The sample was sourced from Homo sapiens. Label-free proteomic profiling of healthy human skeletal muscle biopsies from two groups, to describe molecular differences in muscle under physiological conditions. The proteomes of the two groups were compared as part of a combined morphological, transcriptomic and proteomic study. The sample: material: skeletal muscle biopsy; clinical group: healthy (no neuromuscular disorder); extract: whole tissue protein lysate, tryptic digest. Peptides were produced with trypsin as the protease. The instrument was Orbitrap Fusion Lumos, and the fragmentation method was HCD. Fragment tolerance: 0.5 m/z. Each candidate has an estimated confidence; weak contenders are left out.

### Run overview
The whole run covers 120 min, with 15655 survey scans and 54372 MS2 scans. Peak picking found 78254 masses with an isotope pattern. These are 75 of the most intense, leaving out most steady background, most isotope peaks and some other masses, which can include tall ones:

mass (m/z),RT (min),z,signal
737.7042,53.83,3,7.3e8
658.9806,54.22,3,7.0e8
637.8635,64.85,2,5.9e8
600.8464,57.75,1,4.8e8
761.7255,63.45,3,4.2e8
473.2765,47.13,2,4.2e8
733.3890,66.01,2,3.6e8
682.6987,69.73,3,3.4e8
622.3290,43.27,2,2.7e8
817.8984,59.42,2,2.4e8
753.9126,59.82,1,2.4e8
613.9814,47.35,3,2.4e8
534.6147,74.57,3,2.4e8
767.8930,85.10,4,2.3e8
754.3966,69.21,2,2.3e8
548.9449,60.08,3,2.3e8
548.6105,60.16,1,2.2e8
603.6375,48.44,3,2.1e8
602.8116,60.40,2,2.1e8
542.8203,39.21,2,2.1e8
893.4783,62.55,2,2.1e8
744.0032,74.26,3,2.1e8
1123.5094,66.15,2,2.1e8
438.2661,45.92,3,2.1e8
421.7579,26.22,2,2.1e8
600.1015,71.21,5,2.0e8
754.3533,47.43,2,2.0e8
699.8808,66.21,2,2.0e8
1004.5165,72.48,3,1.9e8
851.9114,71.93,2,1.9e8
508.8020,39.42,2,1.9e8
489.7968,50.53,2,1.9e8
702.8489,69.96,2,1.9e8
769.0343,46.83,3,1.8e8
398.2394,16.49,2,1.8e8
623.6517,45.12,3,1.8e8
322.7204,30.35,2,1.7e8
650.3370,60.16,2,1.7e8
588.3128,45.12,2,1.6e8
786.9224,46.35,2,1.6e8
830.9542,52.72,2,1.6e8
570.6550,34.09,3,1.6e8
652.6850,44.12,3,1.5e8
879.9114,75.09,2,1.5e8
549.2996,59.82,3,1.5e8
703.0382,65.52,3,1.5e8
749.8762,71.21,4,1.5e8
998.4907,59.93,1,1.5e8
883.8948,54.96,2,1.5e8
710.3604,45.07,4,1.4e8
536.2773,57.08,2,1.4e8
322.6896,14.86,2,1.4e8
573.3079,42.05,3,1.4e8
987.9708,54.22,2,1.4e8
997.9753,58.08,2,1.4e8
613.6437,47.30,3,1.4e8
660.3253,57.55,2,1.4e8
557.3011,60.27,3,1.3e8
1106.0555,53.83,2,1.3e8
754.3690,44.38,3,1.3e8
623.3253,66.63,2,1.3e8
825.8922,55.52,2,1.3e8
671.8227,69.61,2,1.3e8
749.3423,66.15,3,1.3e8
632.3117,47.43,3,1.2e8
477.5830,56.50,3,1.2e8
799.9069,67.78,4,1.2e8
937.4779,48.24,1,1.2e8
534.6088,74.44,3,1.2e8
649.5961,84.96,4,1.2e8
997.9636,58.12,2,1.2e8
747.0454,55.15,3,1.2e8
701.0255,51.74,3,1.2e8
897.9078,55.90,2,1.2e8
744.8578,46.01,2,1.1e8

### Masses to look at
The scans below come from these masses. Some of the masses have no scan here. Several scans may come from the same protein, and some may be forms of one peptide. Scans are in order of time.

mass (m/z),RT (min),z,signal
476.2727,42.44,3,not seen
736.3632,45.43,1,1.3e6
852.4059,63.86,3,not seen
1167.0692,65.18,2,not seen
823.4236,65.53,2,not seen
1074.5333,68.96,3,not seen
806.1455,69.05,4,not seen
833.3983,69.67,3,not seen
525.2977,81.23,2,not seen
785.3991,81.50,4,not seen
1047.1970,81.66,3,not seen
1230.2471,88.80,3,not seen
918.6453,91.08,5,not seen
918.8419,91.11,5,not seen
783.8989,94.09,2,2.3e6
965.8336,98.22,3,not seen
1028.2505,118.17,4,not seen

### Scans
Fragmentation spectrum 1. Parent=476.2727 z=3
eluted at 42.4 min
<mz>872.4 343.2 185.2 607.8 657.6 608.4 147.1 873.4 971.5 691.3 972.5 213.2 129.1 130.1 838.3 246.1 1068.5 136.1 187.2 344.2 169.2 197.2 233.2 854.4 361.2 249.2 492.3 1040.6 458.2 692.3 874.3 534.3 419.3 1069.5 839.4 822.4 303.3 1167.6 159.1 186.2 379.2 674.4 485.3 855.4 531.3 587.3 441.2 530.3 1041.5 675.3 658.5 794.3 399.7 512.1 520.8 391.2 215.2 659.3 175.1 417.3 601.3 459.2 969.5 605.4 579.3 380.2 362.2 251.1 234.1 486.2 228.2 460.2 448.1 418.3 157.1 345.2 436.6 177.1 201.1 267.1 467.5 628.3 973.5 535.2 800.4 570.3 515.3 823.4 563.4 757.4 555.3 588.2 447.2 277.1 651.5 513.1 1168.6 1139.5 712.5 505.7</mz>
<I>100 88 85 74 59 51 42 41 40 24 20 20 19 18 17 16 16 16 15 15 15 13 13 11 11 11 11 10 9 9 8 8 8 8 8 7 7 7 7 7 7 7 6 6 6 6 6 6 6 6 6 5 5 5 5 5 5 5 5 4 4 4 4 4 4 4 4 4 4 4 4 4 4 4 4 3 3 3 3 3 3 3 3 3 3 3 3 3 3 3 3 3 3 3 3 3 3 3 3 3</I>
Proposed sequence: IVGFRPELGDPVK, 99%
Source protein: Protein ATP1B4 (ATP1B4, Q9UN42)
Ion assignments:
  129.1 y1-H2O
  147.1 y1
  185.2 a2
  213.2 b2
  228.2 y2-H2O
  246.1 y2
  343.2 y3
  379.2 y7++
  417.3 b4
  458.2 y4
  485.3 b9++
  515.3 y5
  555.3 b5-H2O
  579.3 y10++
  607.8 y11++
  628.3 y6
  657.6 y12++
  757.4 y7
  854.4 y8
  855.4 y8 iso1
  969.5 b9

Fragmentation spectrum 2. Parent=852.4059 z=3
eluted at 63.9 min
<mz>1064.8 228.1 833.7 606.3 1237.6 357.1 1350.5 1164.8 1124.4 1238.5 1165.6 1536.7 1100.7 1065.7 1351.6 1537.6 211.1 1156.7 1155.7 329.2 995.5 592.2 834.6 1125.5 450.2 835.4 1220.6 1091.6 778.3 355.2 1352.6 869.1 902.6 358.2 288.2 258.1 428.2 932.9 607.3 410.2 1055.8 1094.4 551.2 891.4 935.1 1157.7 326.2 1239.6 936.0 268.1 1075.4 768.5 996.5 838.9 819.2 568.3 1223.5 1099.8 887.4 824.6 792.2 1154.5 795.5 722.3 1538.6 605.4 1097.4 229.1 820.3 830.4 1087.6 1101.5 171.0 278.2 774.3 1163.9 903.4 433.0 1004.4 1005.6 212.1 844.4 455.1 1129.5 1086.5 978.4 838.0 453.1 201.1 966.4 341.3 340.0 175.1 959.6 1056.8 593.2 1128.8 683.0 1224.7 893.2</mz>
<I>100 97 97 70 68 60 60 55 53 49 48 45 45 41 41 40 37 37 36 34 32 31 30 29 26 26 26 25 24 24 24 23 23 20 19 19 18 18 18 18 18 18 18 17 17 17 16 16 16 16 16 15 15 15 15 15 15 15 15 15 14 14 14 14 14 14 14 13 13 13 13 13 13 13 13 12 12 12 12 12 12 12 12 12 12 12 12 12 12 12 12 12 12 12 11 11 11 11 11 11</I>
Proposed sequence: VQEAPIDEHWIIEC[+57.0215]NDGVFQR, 99%
Source protein: Guanidinoacetate N-methyltransferase (GAMT, Q14353)
Ion assignments:
  175.1 y1
  211.1 b2-NH3
  228.1 b2
  329.2 a3
  357.1 b3
  358.2 b3 iso1
  428.2 b4
  450.2 y3
  606.3 y5
  607.3 y5 iso1
  835.4 y7
  959.6 y15++
  966.4 b16-H2O++
  978.4 y8-NH3
  995.5 y8
  996.5 y8 iso1
  1004.4 b17++
  1064.8 y17++
  1124.4 y9
  1125.5 y9 iso1
  1164.8 y19++
  1237.6 y10
  1238.5 y10 iso1
  1350.5 y11
  1351.6 y11 iso1
  1536.7 y12
  1537.6 y12 iso1

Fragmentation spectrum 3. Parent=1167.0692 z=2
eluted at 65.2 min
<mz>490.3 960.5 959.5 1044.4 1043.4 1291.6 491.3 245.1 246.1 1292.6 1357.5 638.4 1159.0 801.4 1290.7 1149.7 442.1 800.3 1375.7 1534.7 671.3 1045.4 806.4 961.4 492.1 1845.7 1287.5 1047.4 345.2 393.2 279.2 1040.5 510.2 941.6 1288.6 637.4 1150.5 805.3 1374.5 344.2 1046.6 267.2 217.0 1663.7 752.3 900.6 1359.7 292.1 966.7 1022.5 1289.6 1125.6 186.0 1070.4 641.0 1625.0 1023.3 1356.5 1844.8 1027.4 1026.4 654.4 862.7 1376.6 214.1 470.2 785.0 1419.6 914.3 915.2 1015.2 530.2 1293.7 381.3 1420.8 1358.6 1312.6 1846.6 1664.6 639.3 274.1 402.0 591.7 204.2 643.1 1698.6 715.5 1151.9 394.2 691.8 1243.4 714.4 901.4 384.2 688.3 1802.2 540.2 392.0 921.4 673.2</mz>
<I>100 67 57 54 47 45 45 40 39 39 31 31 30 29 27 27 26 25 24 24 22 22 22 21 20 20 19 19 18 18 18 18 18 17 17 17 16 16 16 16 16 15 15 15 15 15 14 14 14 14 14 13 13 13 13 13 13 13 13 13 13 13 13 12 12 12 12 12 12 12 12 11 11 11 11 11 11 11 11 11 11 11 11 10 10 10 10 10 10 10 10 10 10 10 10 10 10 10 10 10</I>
Proposed sequence: YQLEHENEPFSPGPAFPFVK, 99%
Source protein: Cytosolic 5'-nucleotidase 1A (NT5C1A, Q9BXI3)
Ion assignments:
  274.1 b2-H2O
  292.1 b2
  393.2 y3
  490.3 y4
  491.3 y4 iso1
  637.4 y5
  654.4 b5-NH3
  671.3 b5
  800.3 b6
  805.3 y7
  900.6 y16++
  914.3 b7
  959.5 y9
  1026.4 b8-NH3
  1043.4 b8
  1044.4 b18++
  1287.5 b10
  1288.6 b10 iso1
  1290.7 y12
  1356.5 b11-H2O
  1357.5 b11-NH3
  1358.6 b11-NH3 iso1
  1374.5 b11
  1419.6 y13
  1420.8 y13 iso1

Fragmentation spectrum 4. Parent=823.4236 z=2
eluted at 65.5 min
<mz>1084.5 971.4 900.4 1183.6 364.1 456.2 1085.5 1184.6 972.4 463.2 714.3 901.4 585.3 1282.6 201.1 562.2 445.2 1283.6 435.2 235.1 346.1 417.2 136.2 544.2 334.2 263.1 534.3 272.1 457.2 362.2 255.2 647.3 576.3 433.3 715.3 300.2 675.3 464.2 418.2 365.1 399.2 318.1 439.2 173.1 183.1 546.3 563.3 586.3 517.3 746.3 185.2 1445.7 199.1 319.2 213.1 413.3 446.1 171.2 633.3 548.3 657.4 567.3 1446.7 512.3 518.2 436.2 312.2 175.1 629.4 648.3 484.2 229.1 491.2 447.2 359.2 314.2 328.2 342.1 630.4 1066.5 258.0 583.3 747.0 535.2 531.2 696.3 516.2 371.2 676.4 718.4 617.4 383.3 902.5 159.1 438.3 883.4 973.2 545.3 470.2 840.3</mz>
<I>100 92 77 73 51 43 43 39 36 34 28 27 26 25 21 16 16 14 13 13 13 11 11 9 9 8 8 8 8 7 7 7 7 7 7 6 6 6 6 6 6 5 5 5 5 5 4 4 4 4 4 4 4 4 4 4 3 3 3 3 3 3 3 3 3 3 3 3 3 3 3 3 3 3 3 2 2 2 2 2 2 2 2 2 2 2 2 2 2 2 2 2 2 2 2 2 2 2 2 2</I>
Proposed sequence: EAYVVLAWEEPSPR, 90%
Source protein: Myomesin-3 (MYOM3, Q5VTT5)
Ion assignments:
  136.2 immonium Y
  159.1 immonium W
  173.1 a2
  175.1 y1
  183.1 b2-H2O
  201.1 b2
  255.2 y2-NH3
  272.1 y2
  342.1 y3-NH3
  346.1 b3-H2O
  359.2 y3
  364.1 b3
  365.1 b3 iso1
  435.2 a4
  438.3 y4-H2O
  439.2 y4-NH3
  445.2 b4-H2O
  456.2 y4
  457.2 y4 iso1
  463.2 b4
  464.2 b4 iso1
  534.3 a5
  544.2 b5-H2O
  562.2 b5
  563.3 b5 iso1
  567.3 y5-H2O
  585.3 y5
  586.3 y5 iso1
  647.3 a6
  657.4 b6-H2O
  675.3 b6
  676.4 b6 iso1
  696.3 y6-H2O
  714.3 y6
  715.3 y6 iso1
  718.4 a7
  746.3 b7
  883.4 y7-NH3
  900.4 y7
  901.4 y7 iso1
  971.4 y8
  972.4 y8 iso1
  1066.5 y9-H2O
  1084.5 y9
  1085.5 y9 iso1
  1183.6 y10
  1184.6 y10 iso1
  1282.6 y11
  1283.6 y11 iso1
  1445.7 y12
  1446.7 y12 iso1

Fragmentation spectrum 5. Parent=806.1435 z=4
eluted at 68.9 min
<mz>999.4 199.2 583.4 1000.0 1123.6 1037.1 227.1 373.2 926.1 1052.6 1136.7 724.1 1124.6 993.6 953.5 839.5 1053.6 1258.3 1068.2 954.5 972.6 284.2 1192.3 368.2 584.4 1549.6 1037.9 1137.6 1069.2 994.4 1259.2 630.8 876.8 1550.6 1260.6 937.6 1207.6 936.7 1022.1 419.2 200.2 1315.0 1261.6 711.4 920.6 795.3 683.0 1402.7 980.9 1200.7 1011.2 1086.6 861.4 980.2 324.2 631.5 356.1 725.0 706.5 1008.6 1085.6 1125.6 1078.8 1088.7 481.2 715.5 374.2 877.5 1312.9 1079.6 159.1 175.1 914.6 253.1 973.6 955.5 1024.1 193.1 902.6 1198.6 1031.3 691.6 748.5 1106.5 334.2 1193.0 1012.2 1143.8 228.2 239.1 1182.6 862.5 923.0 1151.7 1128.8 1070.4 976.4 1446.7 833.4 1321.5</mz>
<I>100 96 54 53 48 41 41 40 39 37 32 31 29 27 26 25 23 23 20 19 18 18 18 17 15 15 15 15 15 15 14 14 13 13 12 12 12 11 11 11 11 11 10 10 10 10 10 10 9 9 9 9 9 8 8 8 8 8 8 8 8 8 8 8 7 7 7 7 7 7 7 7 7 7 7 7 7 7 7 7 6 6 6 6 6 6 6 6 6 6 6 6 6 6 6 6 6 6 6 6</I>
Proposed sequence: ILGYFLDQHDSEELDWHAVNQQPIPTR, 99%
Source protein: Myomesin-3 (MYOM3, Q5VTT5)
Ion assignments:
  159.1 immonium W
  175.1 y1
  199.2 a2
  227.1 b2
  284.2 b3
  373.2 y3
  374.2 y3 iso1
  419.2 a4
  583.4 y5
  584.4 y5 iso1
  630.8 y11++
  711.4 y6
  724.1 y12++ or b18+++
  839.5 y7
  876.8 y22+++
  902.6 y15++
  926.1 y23+++
  953.5 y8
  954.5 y8 iso1
  972.6 b16-H2O++
  980.2 y24+++
  999.4 y25+++
  1037.1 y26+++
  1052.6 y9
  1053.6 y9 iso1
  1068.2 y18++
  1085.6 b18++
  1106.5 y10-NH3
  1123.6 y10
  1124.6 y10 iso1
  1136.7 y19++
  1192.3 b20++
  1200.7 y20++
  1258.3 y21++
  1260.6 y11
  1261.6 y11 iso1
  1315.0 y22++
  1446.7 y12

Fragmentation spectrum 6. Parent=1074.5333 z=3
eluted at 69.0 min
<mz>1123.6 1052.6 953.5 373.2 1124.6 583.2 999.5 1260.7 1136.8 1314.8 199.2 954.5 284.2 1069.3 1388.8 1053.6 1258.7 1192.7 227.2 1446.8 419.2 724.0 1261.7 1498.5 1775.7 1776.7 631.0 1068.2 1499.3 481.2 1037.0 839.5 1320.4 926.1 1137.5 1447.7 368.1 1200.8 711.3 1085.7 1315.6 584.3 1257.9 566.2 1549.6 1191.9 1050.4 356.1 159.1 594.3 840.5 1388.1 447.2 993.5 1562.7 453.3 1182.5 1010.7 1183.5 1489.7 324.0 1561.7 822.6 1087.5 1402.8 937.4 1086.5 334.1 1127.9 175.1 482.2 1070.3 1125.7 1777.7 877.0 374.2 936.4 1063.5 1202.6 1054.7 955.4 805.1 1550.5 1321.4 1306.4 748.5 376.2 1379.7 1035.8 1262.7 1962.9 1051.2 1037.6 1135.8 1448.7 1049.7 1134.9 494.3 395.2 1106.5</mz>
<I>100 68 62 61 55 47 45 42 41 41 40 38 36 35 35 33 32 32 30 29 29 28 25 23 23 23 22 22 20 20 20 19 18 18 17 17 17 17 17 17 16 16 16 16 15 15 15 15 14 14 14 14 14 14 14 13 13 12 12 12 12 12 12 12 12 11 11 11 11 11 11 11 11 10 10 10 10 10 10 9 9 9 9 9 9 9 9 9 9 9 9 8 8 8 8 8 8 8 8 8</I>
The same neutral mass as scan 5, in a different charge state and at about the same time. Recurring here: scan 5's y18++, y19++, y20++, y22++, y22+++, y23+++, y25+++ and y26+++.
Proposed sequence: ILGYFLDQHDSEELDWHAVNQQPIPTR, 99%
Source protein: Myomesin-3 (MYOM3, Q5VTT5)
Ion assignments:
  159.1 immonium W
  175.1 y1
  199.2 a2
  227.2 b2
  284.2 b3
  356.1 y3-NH3 or y6++
  373.2 y3
  374.2 y3 iso1
  419.2 a4
  447.2 b4
  566.2 y5-NH3 or a5
  583.2 y5
  584.3 y5 iso1
  594.3 b5
  631.0 y11++
  711.3 y6
  724.0 y12++ or b18+++
  839.5 y7
  877.0 y22+++
  926.1 y23+++
  953.5 y8
  954.5 y8 iso1
  999.5 y25+++
  1010.7 y17++
  1037.0 y26+++
  1052.6 y9
  1053.6 y9 iso1
  1068.2 y18++
  1085.7 b18++
  1087.5 b9
  1106.5 y10-NH3
  1123.6 y10
  1124.6 y10 iso1
  1134.9 b19++
  1136.8 y19++
  1200.8 y20++
  1202.6 b10
  1260.7 y11
  1314.8 y22++
  1320.4 b22++
  1388.1 y23++
  1446.8 y12
  1447.7 y12 iso1
  1498.5 y25++
  1561.7 y13
  1562.7 y13 iso1
  1775.7 b15
  1776.7 b15 iso1

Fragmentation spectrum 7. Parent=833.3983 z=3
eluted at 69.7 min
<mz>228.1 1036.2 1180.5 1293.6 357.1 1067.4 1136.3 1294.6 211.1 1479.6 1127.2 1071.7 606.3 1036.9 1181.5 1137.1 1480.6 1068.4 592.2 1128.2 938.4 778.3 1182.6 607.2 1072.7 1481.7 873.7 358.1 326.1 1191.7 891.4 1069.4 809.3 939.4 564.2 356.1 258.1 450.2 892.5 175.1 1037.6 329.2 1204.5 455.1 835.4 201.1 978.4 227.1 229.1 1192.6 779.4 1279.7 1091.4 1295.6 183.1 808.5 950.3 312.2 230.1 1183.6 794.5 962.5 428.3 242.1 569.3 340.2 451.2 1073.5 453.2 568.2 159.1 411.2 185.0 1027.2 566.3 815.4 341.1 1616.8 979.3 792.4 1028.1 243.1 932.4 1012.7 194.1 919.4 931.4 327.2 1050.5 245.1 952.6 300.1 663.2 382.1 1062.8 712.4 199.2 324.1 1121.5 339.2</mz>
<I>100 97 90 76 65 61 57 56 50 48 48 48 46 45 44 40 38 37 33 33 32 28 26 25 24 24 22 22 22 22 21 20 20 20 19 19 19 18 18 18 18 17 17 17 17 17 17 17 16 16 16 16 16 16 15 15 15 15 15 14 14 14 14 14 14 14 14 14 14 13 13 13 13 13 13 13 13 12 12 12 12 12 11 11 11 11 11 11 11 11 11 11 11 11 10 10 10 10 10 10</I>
Compared with scan 2, the neutral mass is about 57.02 Da lighter. Shared peaks include scan 2's b2, b3, b4, y1, y3, y5 and y7. Shifted by that mass: scan 2's y8 to 938.4, y9 to 1067.4, y10 to 1180.5, y11 to 1293.6, y12 to 1479.6.
Proposed sequence: VQEAPIDEHWIIECNDGVFQR, 99%
Source protein: Guanidinoacetate N-methyltransferase (GAMT, Q14353)
Ion assignments:
  159.1 immonium W
  175.1 y1
  228.1 b2
  329.2 a3
  339.2 b3-H2O
  357.1 b3
  358.1 b3 iso1
  428.3 b4
  450.2 y3
  606.3 y5
  835.4 y7
  873.7 y14++
  938.4 y8
  939.4 y8 iso1
  1036.2 y17++
  1067.4 y9
  1068.4 y9 iso1
  1071.7 y18++
  1136.3 y19++
  1180.5 y10
  1181.5 y10 iso1
  1293.6 y11
  1294.6 y11 iso1
  1479.6 y12
  1480.6 y12 iso1
  1616.8 y13

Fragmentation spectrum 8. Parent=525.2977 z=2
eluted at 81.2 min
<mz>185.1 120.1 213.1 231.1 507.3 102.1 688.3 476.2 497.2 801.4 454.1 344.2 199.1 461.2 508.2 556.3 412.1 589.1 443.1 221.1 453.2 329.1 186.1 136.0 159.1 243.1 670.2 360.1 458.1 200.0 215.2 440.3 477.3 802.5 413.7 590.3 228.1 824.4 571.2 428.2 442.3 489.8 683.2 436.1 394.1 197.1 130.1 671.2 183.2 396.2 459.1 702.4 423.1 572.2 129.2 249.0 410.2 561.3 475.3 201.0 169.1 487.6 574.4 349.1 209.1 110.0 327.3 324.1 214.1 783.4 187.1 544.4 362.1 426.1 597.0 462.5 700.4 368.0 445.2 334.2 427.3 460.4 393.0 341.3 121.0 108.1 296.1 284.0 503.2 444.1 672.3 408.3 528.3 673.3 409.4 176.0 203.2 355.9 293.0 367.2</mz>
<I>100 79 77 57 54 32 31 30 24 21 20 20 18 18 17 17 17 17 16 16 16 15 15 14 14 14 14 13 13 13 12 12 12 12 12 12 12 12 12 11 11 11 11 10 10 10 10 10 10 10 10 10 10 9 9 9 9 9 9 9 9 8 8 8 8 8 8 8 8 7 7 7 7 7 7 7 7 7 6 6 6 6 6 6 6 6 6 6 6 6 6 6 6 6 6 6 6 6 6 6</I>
Proposed sequence: VIFTLNIET, 99%
Source protein: Protein ATP1B4 (ATP1B4, Q9UN42)
Ion assignments:
  120.1 immonium F
  185.1 a2
  213.1 b2
  249.0 y2
  360.1 b3
  362.1 y3
  461.2 b4
  476.2 y4
  477.3 y4 iso1
  556.3 b5-H2O
  574.4 b5
  589.1 y5
  688.3 b6
  783.4 b7-H2O
  801.4 b7
  802.5 b7 iso1

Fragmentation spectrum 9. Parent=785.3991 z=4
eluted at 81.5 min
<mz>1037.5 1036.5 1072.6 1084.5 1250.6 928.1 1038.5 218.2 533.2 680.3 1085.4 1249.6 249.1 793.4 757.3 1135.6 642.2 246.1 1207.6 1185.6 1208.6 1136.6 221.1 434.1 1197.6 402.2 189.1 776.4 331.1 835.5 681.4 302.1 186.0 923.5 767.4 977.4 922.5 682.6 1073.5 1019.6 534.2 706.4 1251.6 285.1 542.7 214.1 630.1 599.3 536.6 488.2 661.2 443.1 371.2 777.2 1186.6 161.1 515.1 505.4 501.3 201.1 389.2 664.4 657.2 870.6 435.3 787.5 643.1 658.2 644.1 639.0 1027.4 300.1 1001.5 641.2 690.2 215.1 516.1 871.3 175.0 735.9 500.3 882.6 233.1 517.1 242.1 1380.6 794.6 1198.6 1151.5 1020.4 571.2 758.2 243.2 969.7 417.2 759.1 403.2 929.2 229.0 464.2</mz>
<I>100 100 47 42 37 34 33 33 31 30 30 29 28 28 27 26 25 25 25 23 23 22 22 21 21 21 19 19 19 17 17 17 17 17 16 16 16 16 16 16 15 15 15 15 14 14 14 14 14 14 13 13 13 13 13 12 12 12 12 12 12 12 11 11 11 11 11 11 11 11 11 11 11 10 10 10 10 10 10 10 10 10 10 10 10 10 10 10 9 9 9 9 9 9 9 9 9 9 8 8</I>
Proposed sequence: SDITKLEVDAIVNAANSSLLGGGGVDGC[+57.0215]IHR, 99%
Source protein: ADP-ribose glycohydrolase MACROD1 (MACROD1, Q9BQ69)
Ion assignments:
  175.0 y1 or a2
  389.2 a4
  417.2 b4
  501.3 b9++
  599.3 y12++
  642.2 y5
  643.1 y5 iso1
  757.3 y6
  758.2 y6 iso1
  787.5 b7
  835.5 y17++
  928.1 y19++
  977.4 y20++
  1001.5 b9
  1027.4 y10
  1072.6 b10
  1073.5 b10 iso1
  1084.5 y11
  1085.4 y11 iso1
  1185.6 b11
  1186.6 b11 iso1
  1197.6 y12
  1198.6 y12 iso1
  1249.6 b26++
  1380.6 y14-NH3 or b13-H2O

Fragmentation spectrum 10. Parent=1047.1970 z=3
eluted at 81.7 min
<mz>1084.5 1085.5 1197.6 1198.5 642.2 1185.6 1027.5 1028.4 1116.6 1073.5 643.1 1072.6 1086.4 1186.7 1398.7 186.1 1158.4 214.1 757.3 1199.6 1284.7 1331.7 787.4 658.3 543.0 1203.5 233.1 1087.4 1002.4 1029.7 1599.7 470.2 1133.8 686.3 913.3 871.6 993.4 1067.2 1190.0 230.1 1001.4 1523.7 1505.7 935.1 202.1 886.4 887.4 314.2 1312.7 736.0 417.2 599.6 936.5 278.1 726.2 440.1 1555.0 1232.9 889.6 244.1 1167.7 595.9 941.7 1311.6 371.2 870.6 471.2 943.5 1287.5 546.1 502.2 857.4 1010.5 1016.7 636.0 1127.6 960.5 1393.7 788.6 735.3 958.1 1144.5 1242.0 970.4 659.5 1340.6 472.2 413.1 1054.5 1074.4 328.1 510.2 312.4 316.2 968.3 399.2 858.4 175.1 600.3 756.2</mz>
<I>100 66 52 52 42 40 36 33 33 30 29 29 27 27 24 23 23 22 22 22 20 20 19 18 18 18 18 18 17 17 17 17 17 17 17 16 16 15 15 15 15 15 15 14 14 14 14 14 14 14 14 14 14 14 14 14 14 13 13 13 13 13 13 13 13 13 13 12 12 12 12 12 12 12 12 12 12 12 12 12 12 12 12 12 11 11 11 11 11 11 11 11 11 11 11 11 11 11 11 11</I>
Against scan 9, the neutral mass is about 1.00 Da heavier. The peaks in common include scan 9's b9, b10, b11, y5, y6, y10, y11 and y12.
Proposed sequence: SDITKLEVDAIVNAAN[+0.9840]SSLLGGGGVDGC[+57.0215]IHR, 70%
Source protein: ADP-ribose glycohydrolase MACROD1 (MACROD1, Q9BQ69), if the peptide is right
Ion assignments:
  175.1 y1
  316.2 b3
  399.2 b4-H2O
  417.2 b4
  642.2 y5
  658.3 b6
  757.3 y6
  787.4 b7
  788.6 b7 iso1
  871.6 y18++
  886.4 b8
  913.3 y8
  970.4 y9
  1001.4 b9
  1010.5 y10-NH3
  1027.5 y10
  1054.5 b10-H2O
  1072.6 b10
  1084.5 y11
  1085.5 y11 iso1
  1127.6 y23++
  1167.7 b11-H2O
  1185.6 b11
  1186.7 b11 iso1
  1197.6 y12
  1284.7 b12
  1398.7 b13
  1599.7 y16

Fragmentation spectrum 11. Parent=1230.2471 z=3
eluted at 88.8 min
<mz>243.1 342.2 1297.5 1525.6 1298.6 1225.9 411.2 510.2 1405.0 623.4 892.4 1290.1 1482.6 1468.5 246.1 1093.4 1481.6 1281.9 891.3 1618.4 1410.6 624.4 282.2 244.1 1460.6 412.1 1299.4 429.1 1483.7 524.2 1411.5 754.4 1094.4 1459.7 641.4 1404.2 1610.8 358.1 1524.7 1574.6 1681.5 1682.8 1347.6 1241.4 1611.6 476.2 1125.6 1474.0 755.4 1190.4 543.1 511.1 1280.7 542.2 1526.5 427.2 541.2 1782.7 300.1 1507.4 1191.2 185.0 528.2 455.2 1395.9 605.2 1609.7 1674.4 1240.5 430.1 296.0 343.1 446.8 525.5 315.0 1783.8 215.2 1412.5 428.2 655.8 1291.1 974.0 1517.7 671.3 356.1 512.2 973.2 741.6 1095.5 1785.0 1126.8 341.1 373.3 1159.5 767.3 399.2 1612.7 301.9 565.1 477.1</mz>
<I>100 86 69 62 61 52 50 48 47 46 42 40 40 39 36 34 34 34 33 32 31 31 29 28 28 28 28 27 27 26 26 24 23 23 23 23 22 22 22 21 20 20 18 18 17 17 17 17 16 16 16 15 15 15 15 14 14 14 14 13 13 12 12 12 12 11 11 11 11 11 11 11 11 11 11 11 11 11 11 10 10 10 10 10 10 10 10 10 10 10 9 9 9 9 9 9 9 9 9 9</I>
Proposed sequence: LEVISVLQNDQAMGGSTYTAEALGFSDHMFTEAR, 98%
Source protein: Collagen alpha-6(VI) chain (COL6A6, A6NMZ7)
Ion assignments:
  243.1 b2
  246.1 y2
  342.2 b3
  427.2 a4
  455.2 b4
  476.2 y4
  524.2 b5-H2O
  542.2 b5
  623.4 y5
  641.4 b6
  754.4 b7
  891.3 y7
  892.4 y16++ or y25-H2O+++
  1093.4 y9
  1094.4 y9 iso1
  1190.4 y22++
  1225.9 y23++
  1240.5 y10
  1280.7 y24-H2O++
  1297.5 y11
  1404.2 y26++
  1410.6 y12
  1411.5 y12 iso1
  1468.5 b28++ or y27++
  1481.6 y13
  1524.7 y28++ or b29-H2O++
  1574.6 y29++
  1610.8 y14
  1611.6 y14 iso1
  1674.4 y31++
  1782.7 y16
  1783.8 y16 iso1

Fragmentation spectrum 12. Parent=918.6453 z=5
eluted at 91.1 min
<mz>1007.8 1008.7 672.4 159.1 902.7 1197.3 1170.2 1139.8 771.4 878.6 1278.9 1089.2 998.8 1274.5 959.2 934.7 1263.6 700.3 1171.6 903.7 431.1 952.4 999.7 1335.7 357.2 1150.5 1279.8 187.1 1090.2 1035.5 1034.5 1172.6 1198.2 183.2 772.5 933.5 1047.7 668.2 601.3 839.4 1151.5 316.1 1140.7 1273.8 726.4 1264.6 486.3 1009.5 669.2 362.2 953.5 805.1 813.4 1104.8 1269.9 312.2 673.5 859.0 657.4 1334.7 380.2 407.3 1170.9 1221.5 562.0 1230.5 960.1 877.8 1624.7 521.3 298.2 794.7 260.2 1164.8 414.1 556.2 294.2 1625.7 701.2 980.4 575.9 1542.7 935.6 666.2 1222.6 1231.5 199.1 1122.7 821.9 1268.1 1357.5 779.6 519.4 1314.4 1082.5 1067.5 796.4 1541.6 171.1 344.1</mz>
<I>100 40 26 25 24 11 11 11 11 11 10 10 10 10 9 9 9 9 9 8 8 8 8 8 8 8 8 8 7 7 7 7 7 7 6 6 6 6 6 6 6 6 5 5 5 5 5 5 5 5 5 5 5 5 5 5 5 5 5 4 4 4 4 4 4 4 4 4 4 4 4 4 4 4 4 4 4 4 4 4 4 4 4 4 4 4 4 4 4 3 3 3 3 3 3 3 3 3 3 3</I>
Proposed sequence: GLWEDVAPTLPDGHFDGILYDTYPLSEETWHTHQFNFIK, 99%
Source protein: Guanidinoacetate N-methyltransferase (GAMT, Q14353)
Ion assignments:
  159.1 immonium W
  171.1 b2
  260.2 y2
  357.2 b3
  407.3 y3
  486.3 b4
  521.3 y4
  601.3 b5
  672.4 a6
  700.3 b6
  701.2 b6 iso1
  771.4 b7
  772.5 b7 iso1
  796.4 y6
  902.7 y14++
  933.5 y7
  959.2 y15++
  1007.8 y16++
  1034.5 y8
  1082.5 b10
  1089.2 y17++
  1139.8 y18++
  1170.2 y29+++
  1171.6 y9
  1172.6 y9 iso1
  1197.3 y19++
  1278.9 y20++
  1357.5 y10

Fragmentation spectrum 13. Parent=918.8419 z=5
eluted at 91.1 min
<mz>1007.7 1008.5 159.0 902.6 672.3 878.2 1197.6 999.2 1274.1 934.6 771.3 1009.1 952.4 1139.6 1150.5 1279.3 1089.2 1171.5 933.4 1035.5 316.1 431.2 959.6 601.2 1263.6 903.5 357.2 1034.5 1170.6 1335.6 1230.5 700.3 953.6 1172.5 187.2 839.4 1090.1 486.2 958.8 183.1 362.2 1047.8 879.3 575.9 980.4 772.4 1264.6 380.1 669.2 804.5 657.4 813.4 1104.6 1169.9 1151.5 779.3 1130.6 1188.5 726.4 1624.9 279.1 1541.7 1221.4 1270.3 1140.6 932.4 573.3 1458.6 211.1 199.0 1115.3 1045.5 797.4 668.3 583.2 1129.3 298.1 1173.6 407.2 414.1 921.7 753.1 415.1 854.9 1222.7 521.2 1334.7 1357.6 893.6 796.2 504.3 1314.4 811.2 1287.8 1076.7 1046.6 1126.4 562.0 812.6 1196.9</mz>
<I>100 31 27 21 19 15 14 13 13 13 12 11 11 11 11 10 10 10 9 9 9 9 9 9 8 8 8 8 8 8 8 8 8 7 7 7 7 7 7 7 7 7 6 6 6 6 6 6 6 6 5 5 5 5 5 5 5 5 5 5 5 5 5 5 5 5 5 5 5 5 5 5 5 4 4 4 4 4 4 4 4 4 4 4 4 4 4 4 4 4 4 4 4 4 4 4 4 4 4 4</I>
Proposed sequence: GLWEDVAPTLPDGHFDGILYDTYPLSEETWHTHQFNFIK selected as M+1, 80%
Source protein: Guanidinoacetate N-methyltransferase (GAMT, Q14353), if the peptide is right
Ion assignments:
  159.0 immonium W
  357.2 b3
  407.2 y3
  486.2 b4
  521.2 y4
  583.2 b5-H2O
  601.2 b5
  668.3 y5
  672.3 a6
  700.3 b6
  771.3 b7
  772.4 b7 iso1
  779.3 y6-NH3
  902.6 y14++
  933.4 y7
  1007.7 y16++
  1034.5 y8
  1089.2 y17++
  1139.6 y18++
  1171.5 y9
  1172.5 y9 iso1
  1357.6 y10
  1458.6 y11

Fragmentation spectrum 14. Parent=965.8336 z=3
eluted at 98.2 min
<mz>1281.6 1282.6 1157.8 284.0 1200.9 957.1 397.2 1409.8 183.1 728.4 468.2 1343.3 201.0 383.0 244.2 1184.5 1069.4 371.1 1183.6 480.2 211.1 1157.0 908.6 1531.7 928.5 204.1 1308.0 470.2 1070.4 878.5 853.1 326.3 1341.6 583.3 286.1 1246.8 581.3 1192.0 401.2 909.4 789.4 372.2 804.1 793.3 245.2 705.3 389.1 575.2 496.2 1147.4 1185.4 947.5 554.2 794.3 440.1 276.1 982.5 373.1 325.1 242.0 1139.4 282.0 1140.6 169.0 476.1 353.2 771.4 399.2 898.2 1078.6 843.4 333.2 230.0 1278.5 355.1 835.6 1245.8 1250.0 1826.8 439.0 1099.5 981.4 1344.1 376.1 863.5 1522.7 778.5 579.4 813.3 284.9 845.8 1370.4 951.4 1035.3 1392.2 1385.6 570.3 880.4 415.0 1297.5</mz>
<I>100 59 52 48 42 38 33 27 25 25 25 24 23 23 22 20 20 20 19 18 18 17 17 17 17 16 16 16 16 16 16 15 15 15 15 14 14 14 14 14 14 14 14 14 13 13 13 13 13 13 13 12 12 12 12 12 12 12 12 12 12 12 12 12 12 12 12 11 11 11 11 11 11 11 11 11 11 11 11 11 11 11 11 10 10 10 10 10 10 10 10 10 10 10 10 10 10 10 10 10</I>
Proposed sequence: LPADVSPINYSLCLKPDLLDFTFEGK, 99%
Source protein: Puromycin-sensitive aminopeptidase (NPEPPS, P55786)
Ion assignments:
  183.1 a2
  204.1 y2
  211.1 b2
  333.2 y3
  397.2 b4
  468.2 a5
  480.2 y4
  496.2 b5
  581.3 y5
  583.3 b6
  728.4 y6
  843.4 y7
  1069.4 y9
  1070.4 y9 iso1
  1157.0 y20++
  1184.5 y10
  1185.4 y10 iso1
  1200.9 y21++
  1250.0 y22++
  1281.6 y11
  1282.6 y11 iso1
  1343.3 y24++
  1392.2 y25++
  1409.8 y12
  1522.7 y13

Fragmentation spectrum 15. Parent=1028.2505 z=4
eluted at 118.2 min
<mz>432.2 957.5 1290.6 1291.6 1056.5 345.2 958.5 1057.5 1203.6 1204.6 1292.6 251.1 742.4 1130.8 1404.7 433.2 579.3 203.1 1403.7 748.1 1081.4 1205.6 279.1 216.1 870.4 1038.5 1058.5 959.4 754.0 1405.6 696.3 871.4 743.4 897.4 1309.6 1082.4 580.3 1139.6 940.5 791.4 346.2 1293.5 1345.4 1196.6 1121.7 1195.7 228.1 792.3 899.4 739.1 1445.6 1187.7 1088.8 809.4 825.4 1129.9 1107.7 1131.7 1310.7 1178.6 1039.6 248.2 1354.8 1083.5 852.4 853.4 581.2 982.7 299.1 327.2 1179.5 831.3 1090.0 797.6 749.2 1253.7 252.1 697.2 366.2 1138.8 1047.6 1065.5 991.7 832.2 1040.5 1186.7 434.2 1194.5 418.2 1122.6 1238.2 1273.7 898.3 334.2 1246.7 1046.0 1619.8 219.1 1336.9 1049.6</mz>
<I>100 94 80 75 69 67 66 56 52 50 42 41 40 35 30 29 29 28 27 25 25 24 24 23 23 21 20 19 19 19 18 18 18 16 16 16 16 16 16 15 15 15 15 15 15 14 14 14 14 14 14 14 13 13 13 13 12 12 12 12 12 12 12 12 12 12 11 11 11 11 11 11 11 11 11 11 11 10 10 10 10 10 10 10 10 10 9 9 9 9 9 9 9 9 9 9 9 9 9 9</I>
Proposed sequence: FMSQSDISNAIDQMAHIGQTTLTGSALSFVSQYFSPTK selected as M+1, 65%; else FMSQSDISN[+0.9840]AIDQMAHIGQTTLTGSALSFVSQYFSPTK, 10%
Either deamidation, or the instrument picked a heavier isotope.
Source protein: Collagen alpha-6(VI) chain (COL6A6, A6NMZ7), if the peptide is right
Ion assignments, assuming the first:
  248.2 y2
  251.1 a2
  279.1 b2
  345.2 y3
  366.2 b3
  432.2 y4
  433.2 y4 iso1
  579.3 y5
  696.3 b6
  697.2 b6 iso1
  742.4 y6
  743.4 y6 iso1
  809.4 b7
  852.4 y7-H2O
  853.4 y7-NH3
  870.4 y7
  957.5 y8
  958.5 y8 iso1
  1056.5 y9
  1057.5 y9 iso1
  1081.4 b10
  1082.4 b10 iso1
  1088.8 b20++
  1138.8 y32+++ or b21++
  1194.5 b11
  1195.7 b22++
  1203.6 y10
  1204.6 y10 iso1
  1290.6 y11
  1291.6 y11 iso1
  1336.9 y25++
  1403.7 y12

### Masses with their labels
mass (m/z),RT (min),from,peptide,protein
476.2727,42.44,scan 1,IVGFRPELGDPVK,ATP1B4
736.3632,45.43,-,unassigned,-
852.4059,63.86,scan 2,VQEAPIDEHWIIEC[+57.0215]NDGVFQR,GAMT
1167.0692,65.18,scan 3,YQLEHENEPFSPGPAFPFVK,NT5C1A
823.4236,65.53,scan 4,EAYVVLAWEEPSPR,MYOM3
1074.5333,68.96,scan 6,ILGYFLDQHDSEELDWHAVNQQPIPTR,MYOM3
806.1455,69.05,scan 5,ILGYFLDQHDSEELDWHAVNQQPIPTR,MYOM3
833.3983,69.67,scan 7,VQEAPIDEHWIIECNDGVFQR,GAMT
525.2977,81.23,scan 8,VIFTLNIET,ATP1B4
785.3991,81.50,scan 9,SDITKLEVDAIVNAANSSLLGGGGVDGC[+57.0215]IHR,MACROD1
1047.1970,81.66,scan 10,SDITKLEVDAIVNAAN[+0.9840]SSLLGGGGVDGC[+57.0215]IHR (uncertain),"MACROD1, if the peptide is right"
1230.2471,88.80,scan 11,LEVISVLQNDQAMGGSTYTAEALGFSDHMFTEAR,COL6A6
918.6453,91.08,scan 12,GLWEDVAPTLPDGHFDGILYDTYPLSEETWHTHQFNFIK,GAMT
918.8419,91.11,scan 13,GLWEDVAPTLPDGHFDGILYDTYPLSEETWHTHQFNFIK selected as M+1 (uncertain),"GAMT, if the peptide is right"
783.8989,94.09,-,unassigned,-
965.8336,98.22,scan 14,LPADVSPINYSLCLKPDLLDFTFEGK,NPEPPS
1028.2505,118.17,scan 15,FMSQSDISNAIDQMAHIGQTTLTGSALSFVSQYFSPTK selected as M+1 (uncertain),"COL6A6, if the peptide is right"

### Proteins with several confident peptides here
- Scans 1 and 8: 2 peptides of Protein ATP1B4 (ATP1B4, Q9UN42). These scans cover residues 254-266 and 349-357 of its 357 residues.
- Scans 2, 7 and 12: 2 peptides of Guanidinoacetate N-methyltransferase (GAMT, Q14353). These scans cover residues 78-98 and 115-153 of its 236 residues. Scan 13 may belong here too.
- Scans 4, 5 and 6: 2 peptides of Myomesin-3 (MYOM3, Q5VTT5). These scans cover residues 514-527 and 731-757 of its 1437 residues.